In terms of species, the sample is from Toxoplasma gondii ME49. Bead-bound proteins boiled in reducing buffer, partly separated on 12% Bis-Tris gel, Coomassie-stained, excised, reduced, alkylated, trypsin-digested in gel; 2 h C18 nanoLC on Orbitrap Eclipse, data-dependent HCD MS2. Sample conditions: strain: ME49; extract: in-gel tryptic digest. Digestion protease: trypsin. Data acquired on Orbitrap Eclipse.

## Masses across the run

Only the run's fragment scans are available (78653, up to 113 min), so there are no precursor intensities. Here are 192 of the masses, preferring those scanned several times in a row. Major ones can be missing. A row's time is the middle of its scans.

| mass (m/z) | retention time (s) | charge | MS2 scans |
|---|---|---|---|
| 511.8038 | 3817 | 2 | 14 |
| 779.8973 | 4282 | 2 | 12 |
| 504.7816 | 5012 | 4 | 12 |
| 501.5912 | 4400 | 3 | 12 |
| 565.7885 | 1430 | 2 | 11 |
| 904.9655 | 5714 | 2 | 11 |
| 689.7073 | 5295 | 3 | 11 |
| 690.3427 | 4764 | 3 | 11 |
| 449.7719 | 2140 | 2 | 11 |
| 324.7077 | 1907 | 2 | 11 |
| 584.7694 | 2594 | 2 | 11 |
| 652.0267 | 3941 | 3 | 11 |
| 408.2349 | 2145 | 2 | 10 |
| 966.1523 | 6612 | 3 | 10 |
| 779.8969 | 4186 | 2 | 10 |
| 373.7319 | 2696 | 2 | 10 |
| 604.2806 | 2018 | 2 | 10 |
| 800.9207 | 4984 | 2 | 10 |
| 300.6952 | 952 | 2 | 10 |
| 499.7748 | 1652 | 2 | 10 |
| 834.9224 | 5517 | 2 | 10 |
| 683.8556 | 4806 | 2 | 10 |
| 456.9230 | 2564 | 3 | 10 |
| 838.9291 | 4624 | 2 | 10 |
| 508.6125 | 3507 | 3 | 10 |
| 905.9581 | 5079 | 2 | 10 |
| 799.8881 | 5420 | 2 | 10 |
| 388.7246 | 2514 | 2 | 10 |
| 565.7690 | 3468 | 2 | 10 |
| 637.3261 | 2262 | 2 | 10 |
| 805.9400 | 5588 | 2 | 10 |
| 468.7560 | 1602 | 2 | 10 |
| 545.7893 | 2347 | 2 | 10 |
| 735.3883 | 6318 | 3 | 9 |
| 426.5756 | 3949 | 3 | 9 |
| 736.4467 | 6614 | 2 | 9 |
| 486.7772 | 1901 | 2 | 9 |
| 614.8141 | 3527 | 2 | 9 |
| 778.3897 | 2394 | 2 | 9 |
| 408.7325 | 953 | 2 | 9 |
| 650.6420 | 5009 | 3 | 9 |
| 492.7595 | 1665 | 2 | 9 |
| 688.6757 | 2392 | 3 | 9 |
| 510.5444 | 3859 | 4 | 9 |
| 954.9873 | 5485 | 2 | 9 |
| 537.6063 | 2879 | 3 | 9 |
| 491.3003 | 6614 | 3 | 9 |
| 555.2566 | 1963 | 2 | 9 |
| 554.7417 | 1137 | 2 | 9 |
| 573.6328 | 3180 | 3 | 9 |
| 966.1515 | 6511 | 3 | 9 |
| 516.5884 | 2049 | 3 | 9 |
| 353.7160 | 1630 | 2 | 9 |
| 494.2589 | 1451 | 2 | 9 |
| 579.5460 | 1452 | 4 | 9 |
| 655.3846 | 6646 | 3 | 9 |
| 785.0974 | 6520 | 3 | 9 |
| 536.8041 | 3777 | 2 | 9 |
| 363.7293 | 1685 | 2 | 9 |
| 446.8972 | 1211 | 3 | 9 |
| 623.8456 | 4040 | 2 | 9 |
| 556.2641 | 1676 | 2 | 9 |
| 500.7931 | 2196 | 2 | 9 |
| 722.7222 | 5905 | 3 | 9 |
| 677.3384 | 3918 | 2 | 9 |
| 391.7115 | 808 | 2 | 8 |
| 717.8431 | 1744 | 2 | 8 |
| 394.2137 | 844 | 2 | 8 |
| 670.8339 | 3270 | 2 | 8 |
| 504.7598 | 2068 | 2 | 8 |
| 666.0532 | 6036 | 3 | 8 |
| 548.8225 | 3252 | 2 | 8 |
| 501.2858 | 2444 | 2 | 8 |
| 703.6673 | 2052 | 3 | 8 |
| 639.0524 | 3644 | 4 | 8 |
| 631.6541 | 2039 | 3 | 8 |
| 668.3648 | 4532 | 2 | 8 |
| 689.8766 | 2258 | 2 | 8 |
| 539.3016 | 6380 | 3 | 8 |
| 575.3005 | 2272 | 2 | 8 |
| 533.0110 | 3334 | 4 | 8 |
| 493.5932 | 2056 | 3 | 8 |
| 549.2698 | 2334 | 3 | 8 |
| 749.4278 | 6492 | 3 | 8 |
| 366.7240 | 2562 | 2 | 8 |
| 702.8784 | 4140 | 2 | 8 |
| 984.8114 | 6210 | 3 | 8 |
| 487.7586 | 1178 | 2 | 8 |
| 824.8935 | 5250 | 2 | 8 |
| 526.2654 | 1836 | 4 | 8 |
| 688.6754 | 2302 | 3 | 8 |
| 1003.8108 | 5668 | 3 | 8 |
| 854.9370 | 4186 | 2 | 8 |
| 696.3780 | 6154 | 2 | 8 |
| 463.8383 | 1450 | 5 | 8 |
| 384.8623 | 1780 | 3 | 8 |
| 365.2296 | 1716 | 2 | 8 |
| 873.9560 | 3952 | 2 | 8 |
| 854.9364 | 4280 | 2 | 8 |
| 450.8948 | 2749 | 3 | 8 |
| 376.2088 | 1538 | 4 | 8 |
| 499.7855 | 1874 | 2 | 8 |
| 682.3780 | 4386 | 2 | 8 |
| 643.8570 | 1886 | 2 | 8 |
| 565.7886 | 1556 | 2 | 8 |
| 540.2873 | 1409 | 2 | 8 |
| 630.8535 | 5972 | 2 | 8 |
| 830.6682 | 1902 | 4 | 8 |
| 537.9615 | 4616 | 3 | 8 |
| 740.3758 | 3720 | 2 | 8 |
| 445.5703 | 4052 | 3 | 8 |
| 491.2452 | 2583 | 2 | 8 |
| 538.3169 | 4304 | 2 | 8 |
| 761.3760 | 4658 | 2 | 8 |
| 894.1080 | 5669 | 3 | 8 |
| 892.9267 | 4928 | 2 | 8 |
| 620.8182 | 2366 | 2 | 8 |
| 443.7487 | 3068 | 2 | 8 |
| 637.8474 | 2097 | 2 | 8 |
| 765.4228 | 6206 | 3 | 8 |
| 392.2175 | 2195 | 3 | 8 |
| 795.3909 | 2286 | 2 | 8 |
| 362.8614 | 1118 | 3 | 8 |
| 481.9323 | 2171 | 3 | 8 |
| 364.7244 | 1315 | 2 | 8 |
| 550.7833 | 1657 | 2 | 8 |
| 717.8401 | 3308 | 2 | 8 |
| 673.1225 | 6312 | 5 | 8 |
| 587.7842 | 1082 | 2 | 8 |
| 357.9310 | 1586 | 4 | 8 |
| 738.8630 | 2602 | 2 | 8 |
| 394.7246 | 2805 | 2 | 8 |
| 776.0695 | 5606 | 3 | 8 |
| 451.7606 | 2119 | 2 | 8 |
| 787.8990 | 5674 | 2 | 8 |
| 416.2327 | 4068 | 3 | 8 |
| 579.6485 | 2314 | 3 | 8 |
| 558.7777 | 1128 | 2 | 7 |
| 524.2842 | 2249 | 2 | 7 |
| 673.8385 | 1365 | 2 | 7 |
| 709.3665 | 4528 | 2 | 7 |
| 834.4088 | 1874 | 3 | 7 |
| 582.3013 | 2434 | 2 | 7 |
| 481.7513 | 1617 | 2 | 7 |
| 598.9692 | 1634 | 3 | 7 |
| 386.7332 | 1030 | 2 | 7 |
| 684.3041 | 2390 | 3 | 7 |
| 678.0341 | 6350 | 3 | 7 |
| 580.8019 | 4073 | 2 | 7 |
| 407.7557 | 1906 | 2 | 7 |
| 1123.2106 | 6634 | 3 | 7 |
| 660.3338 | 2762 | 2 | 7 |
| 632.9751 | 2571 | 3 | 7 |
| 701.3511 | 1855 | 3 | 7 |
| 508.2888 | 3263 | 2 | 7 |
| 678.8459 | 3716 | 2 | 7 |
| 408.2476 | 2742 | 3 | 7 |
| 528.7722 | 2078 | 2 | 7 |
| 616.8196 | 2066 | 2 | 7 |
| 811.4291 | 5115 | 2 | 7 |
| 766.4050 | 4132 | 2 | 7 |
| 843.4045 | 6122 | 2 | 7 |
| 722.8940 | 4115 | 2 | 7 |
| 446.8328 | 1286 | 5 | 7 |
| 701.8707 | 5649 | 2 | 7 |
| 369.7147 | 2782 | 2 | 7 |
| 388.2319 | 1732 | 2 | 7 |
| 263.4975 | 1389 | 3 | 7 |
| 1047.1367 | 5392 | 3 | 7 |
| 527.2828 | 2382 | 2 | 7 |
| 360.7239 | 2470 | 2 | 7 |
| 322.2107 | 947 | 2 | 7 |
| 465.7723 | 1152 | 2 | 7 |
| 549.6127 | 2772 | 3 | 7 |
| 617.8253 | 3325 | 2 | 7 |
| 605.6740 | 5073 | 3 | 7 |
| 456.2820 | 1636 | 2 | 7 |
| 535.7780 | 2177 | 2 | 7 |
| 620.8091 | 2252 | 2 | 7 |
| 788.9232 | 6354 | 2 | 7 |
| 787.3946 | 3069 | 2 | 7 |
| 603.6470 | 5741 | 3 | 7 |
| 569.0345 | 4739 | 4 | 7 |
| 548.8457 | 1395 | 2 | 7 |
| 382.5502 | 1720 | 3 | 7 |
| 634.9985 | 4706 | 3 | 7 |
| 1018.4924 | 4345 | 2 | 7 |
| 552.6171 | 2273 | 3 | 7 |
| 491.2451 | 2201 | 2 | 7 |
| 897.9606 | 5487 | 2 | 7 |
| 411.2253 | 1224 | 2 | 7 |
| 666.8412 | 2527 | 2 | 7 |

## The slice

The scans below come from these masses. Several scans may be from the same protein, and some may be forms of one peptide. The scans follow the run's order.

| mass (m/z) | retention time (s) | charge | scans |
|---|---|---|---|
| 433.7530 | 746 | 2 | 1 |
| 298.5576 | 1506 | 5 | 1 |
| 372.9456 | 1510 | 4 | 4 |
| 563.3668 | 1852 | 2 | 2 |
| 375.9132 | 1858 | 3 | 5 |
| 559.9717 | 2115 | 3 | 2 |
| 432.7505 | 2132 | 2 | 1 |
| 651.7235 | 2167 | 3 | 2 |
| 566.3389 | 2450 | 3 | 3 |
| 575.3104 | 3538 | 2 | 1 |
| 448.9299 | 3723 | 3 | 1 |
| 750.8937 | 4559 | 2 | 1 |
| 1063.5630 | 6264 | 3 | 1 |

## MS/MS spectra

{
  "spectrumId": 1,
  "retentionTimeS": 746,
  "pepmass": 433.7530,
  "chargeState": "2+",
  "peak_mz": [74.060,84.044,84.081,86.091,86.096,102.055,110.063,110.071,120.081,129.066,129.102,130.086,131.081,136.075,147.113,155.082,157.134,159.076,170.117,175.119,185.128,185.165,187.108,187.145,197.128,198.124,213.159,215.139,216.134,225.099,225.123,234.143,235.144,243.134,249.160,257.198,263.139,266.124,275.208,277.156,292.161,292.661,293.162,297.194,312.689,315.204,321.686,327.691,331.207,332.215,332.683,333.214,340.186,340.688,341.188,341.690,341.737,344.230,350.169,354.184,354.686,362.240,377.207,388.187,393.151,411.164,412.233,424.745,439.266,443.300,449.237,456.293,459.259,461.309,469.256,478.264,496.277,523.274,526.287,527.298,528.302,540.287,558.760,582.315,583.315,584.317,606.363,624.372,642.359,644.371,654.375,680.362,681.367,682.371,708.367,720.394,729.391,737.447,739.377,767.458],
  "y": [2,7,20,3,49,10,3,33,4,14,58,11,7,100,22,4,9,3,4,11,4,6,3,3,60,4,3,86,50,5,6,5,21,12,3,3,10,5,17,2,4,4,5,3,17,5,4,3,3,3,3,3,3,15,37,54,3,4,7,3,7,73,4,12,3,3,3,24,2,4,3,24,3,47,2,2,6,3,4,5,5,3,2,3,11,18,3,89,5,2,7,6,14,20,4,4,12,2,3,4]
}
Sequence: EIYVSKK (almost certain, 99%)
Source protein: Alveolin domain containing intermediate filament IMC3 (ALV3, A0A125YIN2)
Fragment ions: 84.044 (immonium E-H2O), 84.081 (immonium K-NH3), 86.096 (immonium L/I), 102.055 (a1+), 129.102 (y1-H2O+), 130.086 (y1-NH3+), 136.075 (immonium Y), 147.113 (y1+), 187.108 (int(VS)), 198.124 (int(SK-H2O)), 215.139 (a2+), 216.134 (int(SK)), 225.123 (b2-H2O+), 235.144 (int(YV-CO)), 243.134 (b2+), 249.160 (int(IY-CO)), 257.198 (y2-H2O+), 263.139 (int(YV)), 275.208 (y2+), 277.156 (int(IY)), 297.194 (int(VSK-H2O)), 312.689 (y5++), 315.204 (int(VSK)), 344.230 (y3-H2O+), 350.169 (int(YVS)), 362.240 (y3+), 388.187 (b3-H2O+), 424.745 (precursor-H2O++), 443.300 (y4-H2O+), 461.309 (y4+), 478.264 (int(YVSK)), 606.363 (y5-H2O+), 624.372 (y5+), 720.394 (b6+)

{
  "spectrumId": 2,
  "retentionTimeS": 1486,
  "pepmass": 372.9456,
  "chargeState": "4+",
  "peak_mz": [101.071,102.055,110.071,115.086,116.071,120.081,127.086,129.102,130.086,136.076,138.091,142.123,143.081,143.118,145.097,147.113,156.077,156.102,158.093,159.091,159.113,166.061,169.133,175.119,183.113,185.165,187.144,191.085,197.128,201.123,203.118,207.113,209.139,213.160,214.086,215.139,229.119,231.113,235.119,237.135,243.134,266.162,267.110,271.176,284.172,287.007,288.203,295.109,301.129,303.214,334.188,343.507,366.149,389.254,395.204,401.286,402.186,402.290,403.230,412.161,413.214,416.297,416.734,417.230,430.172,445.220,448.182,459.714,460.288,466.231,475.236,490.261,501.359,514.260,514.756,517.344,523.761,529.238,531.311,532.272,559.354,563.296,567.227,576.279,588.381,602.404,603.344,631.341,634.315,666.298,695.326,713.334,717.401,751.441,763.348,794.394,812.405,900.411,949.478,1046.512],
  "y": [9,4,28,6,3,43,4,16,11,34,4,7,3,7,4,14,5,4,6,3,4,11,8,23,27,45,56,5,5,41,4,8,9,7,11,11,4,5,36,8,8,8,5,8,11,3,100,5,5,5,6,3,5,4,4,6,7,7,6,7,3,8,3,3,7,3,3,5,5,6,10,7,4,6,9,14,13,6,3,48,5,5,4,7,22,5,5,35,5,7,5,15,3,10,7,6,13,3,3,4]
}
Sequence: TIEVPHVHYEHK (almost certain, 99%)
Source protein: Alveolin domain containing intermediate filament IMC3 (ALV3, A0A125YIN2)
Fragment ions: 102.055 (immonium E), 110.071 (immonium H), 129.102 (y1-H2O+), 130.086 (y1-NH3+), 136.076 (immonium Y), 147.113 (y1+), 187.144 (a2+), 197.128 (b2-H2O+), 207.113 (y3++), 215.139 (b2+), 266.162 (y2-H2O+), 284.172 (y2+), 334.188 (int(VPH)), 395.204 (y3-H2O+), 412.161 (int(HYE-H2O)), 413.214 (y3+), 430.172 (int(HYE)), 466.231 (y7-H2O++), 475.236 (y7++), 514.756 (y8-H2O++), 523.761 (y8++), 529.238 (int(VHYE)), 567.227 (int(HYEH)), 576.279 (y4+), 695.326 (y5-H2O+), 713.334 (y5+), 763.348 (int(PHVHYE)), 794.394 (y6-H2O+), 812.405 (y6+), 1046.512 (y8+)

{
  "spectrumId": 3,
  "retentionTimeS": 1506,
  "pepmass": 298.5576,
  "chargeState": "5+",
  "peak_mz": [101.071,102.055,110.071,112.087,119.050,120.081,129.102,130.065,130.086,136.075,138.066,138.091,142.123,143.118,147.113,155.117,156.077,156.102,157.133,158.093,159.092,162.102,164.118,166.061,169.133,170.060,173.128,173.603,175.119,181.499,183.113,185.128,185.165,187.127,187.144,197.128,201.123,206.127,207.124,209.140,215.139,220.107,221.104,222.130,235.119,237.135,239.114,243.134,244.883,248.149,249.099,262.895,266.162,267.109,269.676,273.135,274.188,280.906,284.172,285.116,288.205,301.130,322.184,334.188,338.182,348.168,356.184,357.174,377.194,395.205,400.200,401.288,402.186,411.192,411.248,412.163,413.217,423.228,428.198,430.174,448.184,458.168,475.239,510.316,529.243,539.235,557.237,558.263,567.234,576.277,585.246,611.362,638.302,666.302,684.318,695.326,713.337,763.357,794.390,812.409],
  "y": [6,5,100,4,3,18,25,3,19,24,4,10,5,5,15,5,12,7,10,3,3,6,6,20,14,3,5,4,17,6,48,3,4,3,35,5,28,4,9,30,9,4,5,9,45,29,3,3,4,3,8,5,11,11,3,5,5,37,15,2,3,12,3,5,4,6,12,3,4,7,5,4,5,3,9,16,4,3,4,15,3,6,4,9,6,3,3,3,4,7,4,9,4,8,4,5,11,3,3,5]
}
The same neutral mass as scan 2, at another charge and at about the same time. The peaks in common include scan 2's b2+, y1+, y2+, y3+, y4+, y5+, y6+ and y7++.
Sequence: TIEVPHVHYEHK (almost certain, 99%)
Source protein: Alveolin domain containing intermediate filament IMC3 (ALV3, A0A125YIN2)
Fragment ions: 102.055 (immonium E), 110.071 (immonium H), 129.102 (y1-H2O+), 130.086 (y1-NH3+), 136.075 (immonium Y), 147.113 (y1+), 187.144 (a2+), 197.128 (b2-H2O+), 215.139 (b2+), 266.162 (y2-H2O+), 284.172 (y2+), 334.188 (int(VPH)), 348.168 (y5-H2O++), 357.174 (y5++), 395.205 (y3-H2O+), 400.200 (int(VHY)), 412.163 (int(HYE-H2O)), 413.217 (y3+), 430.174 (int(HYE)), 475.239 (y7++), 529.243 (int(VHYE)), 558.263 (y4-H2O+), 567.234 (int(HYEH)), 576.277 (y4+), 695.326 (y5-H2O+), 713.337 (y5+), 763.357 (int(PHVHYE)), 794.390 (y6-H2O+), 812.409 (y6+)

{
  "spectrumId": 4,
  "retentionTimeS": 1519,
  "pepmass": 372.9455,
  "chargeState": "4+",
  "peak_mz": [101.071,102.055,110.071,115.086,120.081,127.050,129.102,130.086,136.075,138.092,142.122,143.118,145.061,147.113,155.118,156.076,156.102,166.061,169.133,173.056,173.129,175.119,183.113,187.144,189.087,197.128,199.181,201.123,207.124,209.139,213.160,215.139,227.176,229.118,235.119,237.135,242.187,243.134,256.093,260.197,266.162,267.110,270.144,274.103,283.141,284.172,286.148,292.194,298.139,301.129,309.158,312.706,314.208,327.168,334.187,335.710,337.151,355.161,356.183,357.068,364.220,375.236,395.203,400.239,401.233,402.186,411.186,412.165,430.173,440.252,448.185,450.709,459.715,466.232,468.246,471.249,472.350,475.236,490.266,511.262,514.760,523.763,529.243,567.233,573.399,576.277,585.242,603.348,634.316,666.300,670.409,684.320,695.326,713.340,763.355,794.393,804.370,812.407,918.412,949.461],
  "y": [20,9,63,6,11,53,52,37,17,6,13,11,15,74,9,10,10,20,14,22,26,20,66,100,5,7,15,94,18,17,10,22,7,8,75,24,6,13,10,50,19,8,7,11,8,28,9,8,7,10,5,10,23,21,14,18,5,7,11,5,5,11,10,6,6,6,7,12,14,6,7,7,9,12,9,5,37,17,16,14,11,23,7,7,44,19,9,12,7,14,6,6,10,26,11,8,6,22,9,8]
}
The same precursor as scan 2. The peaks in common include that scan's b2+, y1+, y2+, y4+, y5+, y6+, y7++ and y8++.
Sequence: TIEVPHVHYEHK (almost certain, 99%)
Source protein: Alveolin domain containing intermediate filament IMC3 (ALV3, A0A125YIN2)
Fragment ions: 102.055 (immonium E), 110.071 (immonium H), 129.102 (y1-H2O+), 130.086 (y1-NH3+), 136.075 (immonium Y), 147.113 (y1+), 187.144 (a2+), 197.128 (b2-H2O+), 215.139 (b2+), 266.162 (y2-H2O+), 284.172 (y2+), 334.187 (int(VPH)), 395.203 (y3-H2O+), 412.165 (int(HYE-H2O)), 430.173 (int(HYE)), 466.232 (y7-H2O++), 471.249 (int(PHVH)), 475.236 (y7++), 514.760 (y8-H2O++), 523.763 (y8++), 529.243 (int(VHYE)), 567.233 (int(HYEH)), 576.277 (y4+), 695.326 (y5-H2O+), 713.340 (y5+), 763.355 (int(PHVHYE)), 794.393 (y6-H2O+), 812.407 (y6+), 949.461 (y7+)

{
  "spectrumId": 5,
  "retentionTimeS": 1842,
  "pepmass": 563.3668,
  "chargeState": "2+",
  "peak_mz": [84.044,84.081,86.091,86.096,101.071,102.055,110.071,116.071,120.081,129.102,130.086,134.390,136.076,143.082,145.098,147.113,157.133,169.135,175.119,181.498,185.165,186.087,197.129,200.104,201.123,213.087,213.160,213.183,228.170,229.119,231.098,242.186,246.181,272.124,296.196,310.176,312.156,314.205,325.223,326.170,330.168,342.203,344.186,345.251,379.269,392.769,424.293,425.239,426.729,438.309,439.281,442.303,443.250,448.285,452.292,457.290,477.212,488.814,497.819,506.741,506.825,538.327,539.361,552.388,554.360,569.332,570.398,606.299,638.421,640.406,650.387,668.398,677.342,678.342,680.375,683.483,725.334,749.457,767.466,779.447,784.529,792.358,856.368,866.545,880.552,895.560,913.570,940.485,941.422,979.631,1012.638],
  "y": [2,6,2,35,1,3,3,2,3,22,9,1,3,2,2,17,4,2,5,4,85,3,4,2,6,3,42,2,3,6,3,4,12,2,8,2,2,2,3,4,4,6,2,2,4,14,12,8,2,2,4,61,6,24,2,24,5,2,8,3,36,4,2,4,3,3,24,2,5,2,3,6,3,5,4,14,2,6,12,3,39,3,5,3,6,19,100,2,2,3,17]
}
Sequence: IVETIKPVVK (almost certain, 99%)
Source protein: Alveolin domain containing intermediate filament IMC3 (ALV3, A0A125YIN2)
Fragment ions: 84.044 (immonium E-H2O), 84.081 (immonium K-NH3), 86.096 (immonium L/I), 102.055 (immonium E), 129.102 (y1-H2O+), 130.086 (y1-NH3+), 147.113 (y1+), 169.135 (int(PV-CO)), 185.165 (a2+), 197.129 (int(PV)), 201.123 (int(VE-CO)), 213.087 (int(ET-H2O)), 213.160 (b2+), 228.170 (y2-H2O+), 229.119 (int(VE)), 231.098 (int(ET)), 242.186 (int(IK)), 246.181 (y2+), 296.196 (int(PVV)), 312.156 (int(VET-H2O)), 314.205 (a3+), 325.223 (int(KPV)), 330.168 (int(VET)), 342.203 (b3+), 345.251 (y3+), 392.769 (y7++), 424.293 (y4-H2O+), 425.239 (b4-H2O+), 438.309 (int(IKPV)), 442.303 (y4+), 443.250 (b4+), 448.285 (y8-H2O++), 457.290 (y8++), 497.819 (y9-H2O++), 506.825 (y9++), 538.327 (b5-H2O+), 554.360 (precursor-H2O++), 570.398 (y5+), 683.483 (y6+), 784.529 (y7+), 880.552 (b8+), 895.560 (y8-H2O+), 913.570 (y8+), 1012.638 (y9+)

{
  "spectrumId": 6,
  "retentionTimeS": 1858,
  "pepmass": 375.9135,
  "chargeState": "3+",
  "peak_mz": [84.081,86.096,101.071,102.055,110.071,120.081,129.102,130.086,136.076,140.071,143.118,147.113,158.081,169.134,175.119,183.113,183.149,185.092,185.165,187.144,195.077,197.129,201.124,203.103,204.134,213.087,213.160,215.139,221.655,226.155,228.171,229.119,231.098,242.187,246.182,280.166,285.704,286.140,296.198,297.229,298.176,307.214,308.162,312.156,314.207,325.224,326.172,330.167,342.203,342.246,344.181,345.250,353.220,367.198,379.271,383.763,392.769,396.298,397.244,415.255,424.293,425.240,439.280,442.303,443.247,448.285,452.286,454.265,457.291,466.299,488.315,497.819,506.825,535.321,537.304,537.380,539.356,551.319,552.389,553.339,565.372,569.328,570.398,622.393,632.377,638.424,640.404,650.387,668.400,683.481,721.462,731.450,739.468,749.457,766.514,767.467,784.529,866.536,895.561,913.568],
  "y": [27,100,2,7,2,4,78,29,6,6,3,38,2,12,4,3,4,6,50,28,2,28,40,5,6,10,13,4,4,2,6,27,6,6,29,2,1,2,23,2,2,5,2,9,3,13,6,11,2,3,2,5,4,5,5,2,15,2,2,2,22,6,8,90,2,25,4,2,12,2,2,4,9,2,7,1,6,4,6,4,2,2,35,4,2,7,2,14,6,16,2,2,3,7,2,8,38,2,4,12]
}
Same neutral mass as scan 5, in a different charge state and at about the same time. The peaks in common include scan 5's y4+, y5+, y6+, y7+, y7++, y8+, y8++ and y9++.
Sequence: IVETIKPVVK (almost certain, 99%)
Source protein: Alveolin domain containing intermediate filament IMC3 (ALV3, A0A125YIN2)
Fragment ions: 84.081 (immonium K-NH3), 86.096 (immonium L/I), 102.055 (immonium E), 129.102 (y1-H2O+), 130.086 (y1-NH3+), 147.113 (y1+), 169.134 (int(PV-CO)), 185.165 (a2+), 187.144 (int(TI-CO)), 197.129 (int(PV)), 201.124 (int(VE-CO)), 203.103 (int(ET-CO)), 213.087 (int(ET-H2O)), 213.160 (b2+), 215.139 (int(TI)), 221.655 (y4++), 226.155 (int(KP)), 228.171 (y2-H2O+), 229.119 (int(VE)), 231.098 (int(ET)), 242.187 (int(IK)), 246.182 (y2+), 285.704 (y5++), 296.198 (int(PVV)), 312.156 (int(VET-H2O)), 314.207 (a3+), 325.224 (int(KPV)), 326.172 (int(ETI-H2O)), 330.167 (int(VET)), 342.203 (b3+), 342.246 (y6++), 344.181 (int(ETI)), 345.250 (y3+), 383.763 (y7-H2O++), 392.769 (y7++), 415.255 (a4+), 424.293 (y4-H2O+), 425.240 (b4-H2O+), 442.303 (y4+), 443.247 (b4+), 448.285 (y8-H2O++), 457.291 (y8++), 497.819 (y9-H2O++), 506.825 (y9++), 570.398 (y5+), 683.481 (y6+), 766.514 (y7-H2O+), 784.529 (y7+), 895.561 (y8-H2O+), 913.568 (y8+)

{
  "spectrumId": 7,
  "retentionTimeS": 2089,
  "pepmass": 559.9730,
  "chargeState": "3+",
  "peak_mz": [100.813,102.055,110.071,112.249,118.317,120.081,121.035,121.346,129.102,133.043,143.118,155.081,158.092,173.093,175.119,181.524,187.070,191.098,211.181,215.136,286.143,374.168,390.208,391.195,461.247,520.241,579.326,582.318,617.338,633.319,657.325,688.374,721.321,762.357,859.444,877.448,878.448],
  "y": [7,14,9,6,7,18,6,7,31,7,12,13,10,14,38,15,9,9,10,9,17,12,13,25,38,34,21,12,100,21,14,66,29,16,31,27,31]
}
Sequence: LIHQSPGGSLAGVAQSR (highly likely, 90%)
Source protein: Glycogen synthase, putative (TGME49_222800, S8FE85)
Fragment ions: 110.071 (immonium H), 155.081 (int(PG)), 158.092 (y1-NH3+), 175.119 (y1+), 390.208 (y3+), 461.247 (y4+), 579.326 (b5+), 617.338 (y6+), 688.374 (y7+), 859.444 (b9-H2O+), 877.448 (b9+)

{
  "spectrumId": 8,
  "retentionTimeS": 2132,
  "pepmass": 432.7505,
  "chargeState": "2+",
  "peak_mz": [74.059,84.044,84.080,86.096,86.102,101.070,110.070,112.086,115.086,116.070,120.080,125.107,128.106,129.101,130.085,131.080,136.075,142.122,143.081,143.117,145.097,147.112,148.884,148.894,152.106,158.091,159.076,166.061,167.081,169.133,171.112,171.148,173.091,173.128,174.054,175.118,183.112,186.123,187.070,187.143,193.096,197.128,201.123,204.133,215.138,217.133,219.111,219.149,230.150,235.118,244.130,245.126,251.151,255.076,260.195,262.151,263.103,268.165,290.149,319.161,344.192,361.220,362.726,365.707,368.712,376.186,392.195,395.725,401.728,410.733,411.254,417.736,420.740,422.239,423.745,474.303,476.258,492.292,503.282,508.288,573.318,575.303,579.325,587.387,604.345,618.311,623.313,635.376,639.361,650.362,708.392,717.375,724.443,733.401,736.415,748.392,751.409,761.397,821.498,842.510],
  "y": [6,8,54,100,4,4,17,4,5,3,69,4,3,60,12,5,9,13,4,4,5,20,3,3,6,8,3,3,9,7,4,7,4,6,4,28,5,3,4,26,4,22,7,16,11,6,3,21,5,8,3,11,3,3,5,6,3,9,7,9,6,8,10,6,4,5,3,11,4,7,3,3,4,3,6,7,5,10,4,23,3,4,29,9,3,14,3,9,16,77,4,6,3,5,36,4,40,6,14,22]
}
Sequence: LTAAFVSR (almost certain, 99%)
Source protein: Glycogen synthase, putative (TGME49_222800, S8FE85)
Fragment ions: 74.059 (immonium T), 86.096 (immonium L/I), 112.086 (immonium R-NH3), 115.086 (int(AA-CO)), 120.080 (immonium F), 143.081 (int(AA)), 145.097 (int(TA-CO)), 158.091 (y1-NH3+), 173.091 (int(TA)), 175.118 (y1+), 187.143 (a2+), 197.128 (b2-H2O+), 215.138 (b2+), 219.111 (int(AF)), 244.130 (int(TAA)), 245.126 (y2-NH3+), 262.151 (y2+), 268.165 (b3-H2O+), 290.149 (int(AAF)), 344.192 (y3-NH3+), 361.220 (y3+), 423.745 (precursor-H2O++), 508.288 (y4+), 579.325 (y5+), 650.362 (y6+), 733.401 (y7-H2O+), 751.409 (y7+)
Probable co-eluting peptide: VTKFPHIVVTR (3+), giving 201.123 (b2+), 474.303 (y4+), 587.387 (y5+), 724.443 (y6+), 821.498 (y7+)

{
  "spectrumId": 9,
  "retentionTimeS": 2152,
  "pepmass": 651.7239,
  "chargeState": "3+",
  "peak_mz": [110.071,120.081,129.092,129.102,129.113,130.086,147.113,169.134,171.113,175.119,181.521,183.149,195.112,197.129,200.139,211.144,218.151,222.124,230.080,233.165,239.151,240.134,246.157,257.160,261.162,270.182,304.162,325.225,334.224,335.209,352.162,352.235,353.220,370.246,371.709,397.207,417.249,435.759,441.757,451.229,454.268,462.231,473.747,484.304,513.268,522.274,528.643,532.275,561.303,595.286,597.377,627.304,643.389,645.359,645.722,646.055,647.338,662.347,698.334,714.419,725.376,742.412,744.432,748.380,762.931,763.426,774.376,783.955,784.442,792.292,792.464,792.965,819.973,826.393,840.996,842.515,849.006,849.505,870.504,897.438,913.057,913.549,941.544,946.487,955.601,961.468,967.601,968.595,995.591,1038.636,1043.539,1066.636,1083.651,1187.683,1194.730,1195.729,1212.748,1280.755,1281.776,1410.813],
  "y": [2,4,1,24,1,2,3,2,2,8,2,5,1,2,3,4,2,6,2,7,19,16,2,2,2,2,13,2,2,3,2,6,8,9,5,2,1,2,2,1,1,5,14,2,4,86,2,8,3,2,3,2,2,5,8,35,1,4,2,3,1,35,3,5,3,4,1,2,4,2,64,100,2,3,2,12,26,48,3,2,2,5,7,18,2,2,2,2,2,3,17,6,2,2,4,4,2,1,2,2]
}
Sequence: QKIPEK[+42.0470]FVAKPIVEER (highly likely, 85%) / anything else (less likely, 15%)
Source protein: Alveolin domain containing intermediate filament IMC3 (ALV3, A0A125YIN2)
Fragment ions: 120.081 (b2-H2O++), 129.113 (immonium R), 175.119 (y1+), 239.151 (b2-H2O+), 240.134 (b2-NH3+), 257.160 (b2+), 304.162 (y2+), 352.235 (b3-H2O+), 353.220 (b3-NH3+), 370.246 (b3+), 371.709 (y6++), 435.759 (y7++), 528.643 (y13+++), 532.275 (y4+), 597.377 (b10-H2O++), 645.359 (y5+), 645.722 (precursor-H2O+++), 646.055 (precursor-NH3+++), 714.419 (int(PEK[+42.0470]FVA)), 742.412 (y6+), 783.955 (y13-NH3++), 792.464 (y13++), 792.965 (y13++ 13C), 849.006 (y14++), 849.505 (y14++ 13C), 870.504 (y7+), 913.057 (y15++), 913.549 (b7+), 941.544 (y8+), 995.591 (b8-NH3+), 1066.636 (b9-NH3+), 1083.651 (b9+), 1187.683 (y10+), 1194.730 (b10-NH3+), 1195.729 (b10-NH3+ 13C)

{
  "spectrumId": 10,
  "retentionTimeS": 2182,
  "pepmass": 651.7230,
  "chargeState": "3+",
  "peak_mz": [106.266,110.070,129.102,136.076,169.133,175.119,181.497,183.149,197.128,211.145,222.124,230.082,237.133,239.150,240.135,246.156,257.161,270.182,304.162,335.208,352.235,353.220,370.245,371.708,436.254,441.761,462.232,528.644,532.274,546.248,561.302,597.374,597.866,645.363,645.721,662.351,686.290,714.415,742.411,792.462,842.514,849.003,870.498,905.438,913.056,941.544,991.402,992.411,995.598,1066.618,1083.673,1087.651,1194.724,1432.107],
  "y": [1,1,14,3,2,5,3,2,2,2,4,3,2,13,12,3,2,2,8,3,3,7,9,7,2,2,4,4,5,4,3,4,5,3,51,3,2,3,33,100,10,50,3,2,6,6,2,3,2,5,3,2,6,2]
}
The same precursor as scan 9. The peaks in common include scan 9's y6+, y6++, y7+, y8+, y13++, y13+++, y14++ and y15++.
Sequence: QKIPEK[+42.0470]FVAKPIVEER (more likely than not, 80%) / anything else (less likely, 20%)
Source protein: Alveolin domain containing intermediate filament IMC3 (ALV3, A0A125YIN2), if the peptide is right
Fragment ions: 175.119 (y1+), 183.149 (int(IP-CO)), 211.145 (int(IP)), 239.150 (b2-H2O+), 240.135 (b2-NH3+), 257.161 (b2+), 304.162 (y2+), 352.235 (b3-H2O+), 353.220 (b3-NH3+), 370.245 (b3+), 371.708 (y6++), 528.644 (y13+++), 532.274 (y4+), 597.374 (b10-H2O++), 597.866 (b10-NH3++), 645.363 (y5+), 645.721 (precursor-H2O+++), 714.415 (int(PEK[+42.0470]FVA)), 742.411 (y6+), 792.462 (y13++), 849.003 (y14++), 870.498 (y7+), 913.056 (y15++), 941.544 (y8+), 995.598 (b8-NH3+), 1194.724 (b10-NH3+)

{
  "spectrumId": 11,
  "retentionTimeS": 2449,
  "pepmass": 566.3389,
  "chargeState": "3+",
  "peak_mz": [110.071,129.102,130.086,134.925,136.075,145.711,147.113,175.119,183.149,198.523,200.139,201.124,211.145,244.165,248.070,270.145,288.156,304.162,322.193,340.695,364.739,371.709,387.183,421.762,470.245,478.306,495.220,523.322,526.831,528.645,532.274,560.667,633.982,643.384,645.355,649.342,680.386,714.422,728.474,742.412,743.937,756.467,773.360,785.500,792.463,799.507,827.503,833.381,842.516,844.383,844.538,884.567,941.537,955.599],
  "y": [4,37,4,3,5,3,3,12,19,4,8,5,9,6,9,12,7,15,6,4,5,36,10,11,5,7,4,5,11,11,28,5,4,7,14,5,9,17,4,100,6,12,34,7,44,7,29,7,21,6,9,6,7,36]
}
Compared with scan 9, the neutral mass is about 256.15 Da lighter. Recurring here: that scan's y2+, y4+, y5+, y6+, y6++, y8+, y13++ and y13+++. Moved by the same mass: scan 9's b9+ to 827.503 (b7+ here).
Sequence: IPEK[+42.0470]FVAKPIVEER (highly likely, 85%) / anything else (less likely, 15%)
Source protein: Alveolin domain containing intermediate filament IMC3 (ALV3, A0A125YIN2)
Fragment ions: 175.119 (y1+), 183.149 (a2+), 200.139 (int(AK)), 211.145 (b2+), 304.162 (y2+), 371.709 (y6++), 478.306 (b8++), 526.831 (b9++), 528.645 (y13+++), 532.274 (y4+), 560.667 (precursor-NH3+++), 643.384 (int(PEK[+42.0470]FV)), 645.355 (y5+), 714.422 (int(PEK[+42.0470]FVA)), 728.474 (a6+), 742.412 (y6+), 743.937 (y12++), 756.467 (b6+), 792.463 (y13++), 799.507 (a7+), 827.503 (b7+), 941.537 (y8+), 955.599 (b8+)

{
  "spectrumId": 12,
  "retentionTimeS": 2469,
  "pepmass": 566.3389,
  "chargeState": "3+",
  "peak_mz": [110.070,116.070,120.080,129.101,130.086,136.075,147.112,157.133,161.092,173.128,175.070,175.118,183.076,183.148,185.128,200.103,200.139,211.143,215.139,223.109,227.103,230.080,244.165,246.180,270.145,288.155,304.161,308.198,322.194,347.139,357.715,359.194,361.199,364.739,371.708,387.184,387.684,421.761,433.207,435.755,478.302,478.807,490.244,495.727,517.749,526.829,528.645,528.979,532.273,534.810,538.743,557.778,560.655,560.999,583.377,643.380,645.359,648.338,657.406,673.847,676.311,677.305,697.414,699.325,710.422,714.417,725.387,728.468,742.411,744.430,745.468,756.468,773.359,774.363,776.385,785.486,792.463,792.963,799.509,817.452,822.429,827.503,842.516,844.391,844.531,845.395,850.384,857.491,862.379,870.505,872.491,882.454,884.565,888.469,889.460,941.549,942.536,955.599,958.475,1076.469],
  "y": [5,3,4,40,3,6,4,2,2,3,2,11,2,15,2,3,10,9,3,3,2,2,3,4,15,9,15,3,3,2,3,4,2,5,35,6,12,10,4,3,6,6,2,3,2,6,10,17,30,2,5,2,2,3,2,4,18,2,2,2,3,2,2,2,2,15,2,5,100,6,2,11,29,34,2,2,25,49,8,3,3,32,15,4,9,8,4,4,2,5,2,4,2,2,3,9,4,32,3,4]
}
Same precursor as scan 11 and at about the same time. The peaks in common include that scan's y2+, y4+, y5+, y6+, y6++, y8+, y13++ and y13+++.
Sequence: IPEK[+42.0470]FVAKPIVEER (highly likely, 85%) / anything else (less likely, 15%)
Source protein: Alveolin domain containing intermediate filament IMC3 (ALV3, A0A125YIN2)
Fragment ions: 120.080 (immonium F), 175.118 (y1+), 183.148 (a2+), 200.139 (int(AK)), 211.143 (b2+), 227.103 (int(PE)), 304.161 (y2+), 371.708 (y6++), 433.207 (y3+), 435.755 (y7++), 478.302 (b8++), 478.807 (b8++ 13C), 526.829 (b9++), 528.645 (y13+++), 528.979 (y13+++ 13C), 532.273 (y4+), 560.655 (precursor-NH3+++), 583.377 (b10++), 643.380 (int(PEK[+42.0470]FV)), 645.359 (y5+), 657.406 (b5+), 714.417 (int(PEK[+42.0470]FVA)), 725.387 (y6-NH3+), 728.468 (a6+), 742.411 (y6+), 756.468 (b6+), 792.463 (y13++), 799.509 (a7+), 827.503 (b7+), 870.505 (y7+), 941.549 (y8+), 955.599 (b8+)

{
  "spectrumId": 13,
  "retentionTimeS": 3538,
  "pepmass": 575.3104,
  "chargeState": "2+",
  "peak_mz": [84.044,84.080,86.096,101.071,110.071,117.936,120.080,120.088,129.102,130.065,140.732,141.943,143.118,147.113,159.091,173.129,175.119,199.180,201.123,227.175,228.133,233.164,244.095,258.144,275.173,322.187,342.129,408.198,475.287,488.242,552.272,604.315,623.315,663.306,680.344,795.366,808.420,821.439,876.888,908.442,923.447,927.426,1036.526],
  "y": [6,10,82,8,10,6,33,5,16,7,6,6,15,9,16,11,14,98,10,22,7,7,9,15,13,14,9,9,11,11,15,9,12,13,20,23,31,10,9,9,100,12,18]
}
Sequence: LIDGFESIQK (almost certain, 99%)
Source protein: Glycogen synthase, putative (TGME49_222800, S8FE85)
Fragment ions: 84.044 (immonium E-H2O), 84.080 (immonium K-NH3), 86.096 (immonium L/I), 101.071 (immonium Q), 120.080 (immonium F), 129.102 (y1-H2O+), 147.113 (y1+), 173.129 (int(SI-CO)), 199.180 (a2+), 201.123 (int(SI)), 227.175 (b2+), 258.144 (y2-NH3+), 275.173 (y2+), 475.287 (y4+), 808.420 (y7+), 923.447 (y8+), 1036.526 (y9+)

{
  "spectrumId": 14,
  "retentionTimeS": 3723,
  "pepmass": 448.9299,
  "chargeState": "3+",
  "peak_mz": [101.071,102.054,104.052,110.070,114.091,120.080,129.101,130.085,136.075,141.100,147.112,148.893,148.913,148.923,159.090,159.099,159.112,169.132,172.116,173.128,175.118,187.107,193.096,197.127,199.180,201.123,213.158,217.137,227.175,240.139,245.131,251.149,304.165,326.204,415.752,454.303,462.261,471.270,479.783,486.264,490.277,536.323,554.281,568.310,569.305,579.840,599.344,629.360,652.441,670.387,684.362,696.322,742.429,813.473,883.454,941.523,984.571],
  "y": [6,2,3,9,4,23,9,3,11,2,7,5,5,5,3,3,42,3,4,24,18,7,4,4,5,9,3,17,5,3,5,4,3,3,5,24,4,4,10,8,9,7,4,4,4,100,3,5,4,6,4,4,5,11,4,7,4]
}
Sequence: SVSLQALRPAFR (almost certain, 99%)
Source protein: Glycogen synthase, putative (TGME49_222800, S8FE85)
Fragment ions: 101.071 (immonium Q), 120.080 (immonium F), 159.112 (a2+), 173.128 (int(SL-CO)), 175.118 (y1+), 187.107 (b2+), 201.123 (int(SL)), 415.752 (y7++), 471.270 (y8-NH3++), 479.783 (y8++), 490.277 (y4+), 536.323 (y9++), 568.310 (b6-H2O+), 579.840 (y10++), 742.429 (y6-NH3+), 813.473 (y7-NH3+), 941.523 (y8-NH3+)

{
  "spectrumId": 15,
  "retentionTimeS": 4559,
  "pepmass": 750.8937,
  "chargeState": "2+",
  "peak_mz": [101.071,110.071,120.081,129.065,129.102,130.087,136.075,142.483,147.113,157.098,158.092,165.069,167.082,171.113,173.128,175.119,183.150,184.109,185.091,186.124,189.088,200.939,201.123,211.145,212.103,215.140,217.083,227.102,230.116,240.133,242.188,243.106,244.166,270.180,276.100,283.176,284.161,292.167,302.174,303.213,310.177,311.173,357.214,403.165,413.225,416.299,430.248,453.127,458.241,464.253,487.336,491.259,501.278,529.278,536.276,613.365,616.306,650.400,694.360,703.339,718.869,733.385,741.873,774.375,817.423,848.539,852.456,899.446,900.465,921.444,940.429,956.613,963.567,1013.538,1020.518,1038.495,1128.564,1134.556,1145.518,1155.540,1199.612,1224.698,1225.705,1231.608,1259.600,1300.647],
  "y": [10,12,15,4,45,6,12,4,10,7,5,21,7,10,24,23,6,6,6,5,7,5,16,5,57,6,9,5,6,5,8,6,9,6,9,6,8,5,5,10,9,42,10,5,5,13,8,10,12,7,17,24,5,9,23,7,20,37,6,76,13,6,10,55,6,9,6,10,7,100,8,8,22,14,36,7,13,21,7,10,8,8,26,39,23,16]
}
Sequence: LGVPNVFAPDTSAGR (almost certain, 99%)
Source protein: Glycogen synthase, putative (TGME49_222800, S8FE85)
Fragment ions: 120.081 (immonium F), 158.092 (y1-NH3+), 171.113 (b2+), 175.119 (y1+), 242.188 (a3+), 270.180 (b3+), 311.173 (int(VPN)), 458.241 (int(PNVF)), 464.253 (b5-NH3+), 491.259 (y5+), 529.278 (int(PNVFA)), 616.306 (y12++), 694.360 (y14++), 703.339 (y7+), 774.375 (y8+), 921.444 (y9+), 1020.518 (y10+), 1134.556 (y11+), 1231.608 (y12+)

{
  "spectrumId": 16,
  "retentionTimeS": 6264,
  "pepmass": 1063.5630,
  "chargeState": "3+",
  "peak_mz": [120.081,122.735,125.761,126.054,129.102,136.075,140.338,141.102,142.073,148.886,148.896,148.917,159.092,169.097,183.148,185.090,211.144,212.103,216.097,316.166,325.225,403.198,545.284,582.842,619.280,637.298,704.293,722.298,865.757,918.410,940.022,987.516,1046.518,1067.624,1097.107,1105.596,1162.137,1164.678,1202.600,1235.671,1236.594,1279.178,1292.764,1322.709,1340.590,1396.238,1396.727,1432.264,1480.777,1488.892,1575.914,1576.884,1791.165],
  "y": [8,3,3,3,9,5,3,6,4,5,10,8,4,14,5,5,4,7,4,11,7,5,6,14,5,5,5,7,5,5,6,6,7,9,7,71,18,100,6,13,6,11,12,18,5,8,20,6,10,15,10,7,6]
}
Sequence: GTAPAFSSFLPSFSSESPVKPPAGTVVASLPR (highly likely, 90%)
Source protein: Glycogen synthase, putative (TGME49_222800, S8FE85)
Fragment ions: 120.081 (immonium F), 141.102 (int(AP-CO)), 169.097 (int(AP)), 183.148 (int(LP-CO)), 185.090 (int(PS)), 211.144 (int(LP)), 212.103 (b3-H2O+), 316.166 (int(PAF)), 325.225 (int(PVK)), 403.198 (int(PAFS)), 582.842 (y12++), 637.298 (int(PAFSSF)), 940.022 (y19++), 1067.624 (y11+), 1105.596 (y22++), 1162.137 (y23++), 1164.678 (y12+), 1235.671 (y24++), 1279.178 (y25++), 1292.764 (y13+), 1322.709 (y26++), 1396.238 (y27++), 1488.892 (y15+), 1575.914 (y16+)

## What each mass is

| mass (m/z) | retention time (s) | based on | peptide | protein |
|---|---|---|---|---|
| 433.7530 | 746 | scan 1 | EIYVSKK | ALV3 |
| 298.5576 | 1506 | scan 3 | TIEVPHVHYEHK | ALV3 |
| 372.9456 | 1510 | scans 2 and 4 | TIEVPHVHYEHK | ALV3 |
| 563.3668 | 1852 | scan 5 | IVETIKPVVK | ALV3 |
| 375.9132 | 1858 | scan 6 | IVETIKPVVK | ALV3 |
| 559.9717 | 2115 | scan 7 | LIHQSPGGSLAGVAQSR | Glycogen synthase, putative (S8FE85) |
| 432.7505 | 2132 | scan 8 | LTAAFVSR | Glycogen synthase, putative (S8FE85) |
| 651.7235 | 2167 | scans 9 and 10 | QKIPEK[+42.0470]FVAKPIVEER | ALV3 |
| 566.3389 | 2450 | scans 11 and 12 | IPEK[+42.0470]FVAKPIVEER | ALV3 |
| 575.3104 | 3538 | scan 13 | LIDGFESIQK | Glycogen synthase, putative (S8FE85) |
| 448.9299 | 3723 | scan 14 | SVSLQALRPAFR | Glycogen synthase, putative (S8FE85) |
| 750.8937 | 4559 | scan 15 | LGVPNVFAPDTSAGR | Glycogen synthase, putative (S8FE85) |
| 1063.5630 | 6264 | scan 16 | GTAPAFSSFLPSFSSESPVKPPAGTVVASLPR | Glycogen synthase, putative (S8FE85) |

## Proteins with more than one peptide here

- Scans 1, 2, 3, 4, 5, 6, 9, 11 and 12: 5 peptides of Alveolin domain containing intermediate filament IMC3 (ALV3, A0A125YIN2). These scans cover residues 117-139, 145-156 and 229-238 of its 538 residues. Scan 10 may belong here too.
- Scans 7, 8, 13, 14, 15 and 16: 6 peptides of Glycogen synthase, putative (TGME49_222800, S8FE85). These scans cover residues 612-619, 1514-1528, 1660-1669, 1928-1939, 2078-2094 and 2770-2801 of its 3004 residues.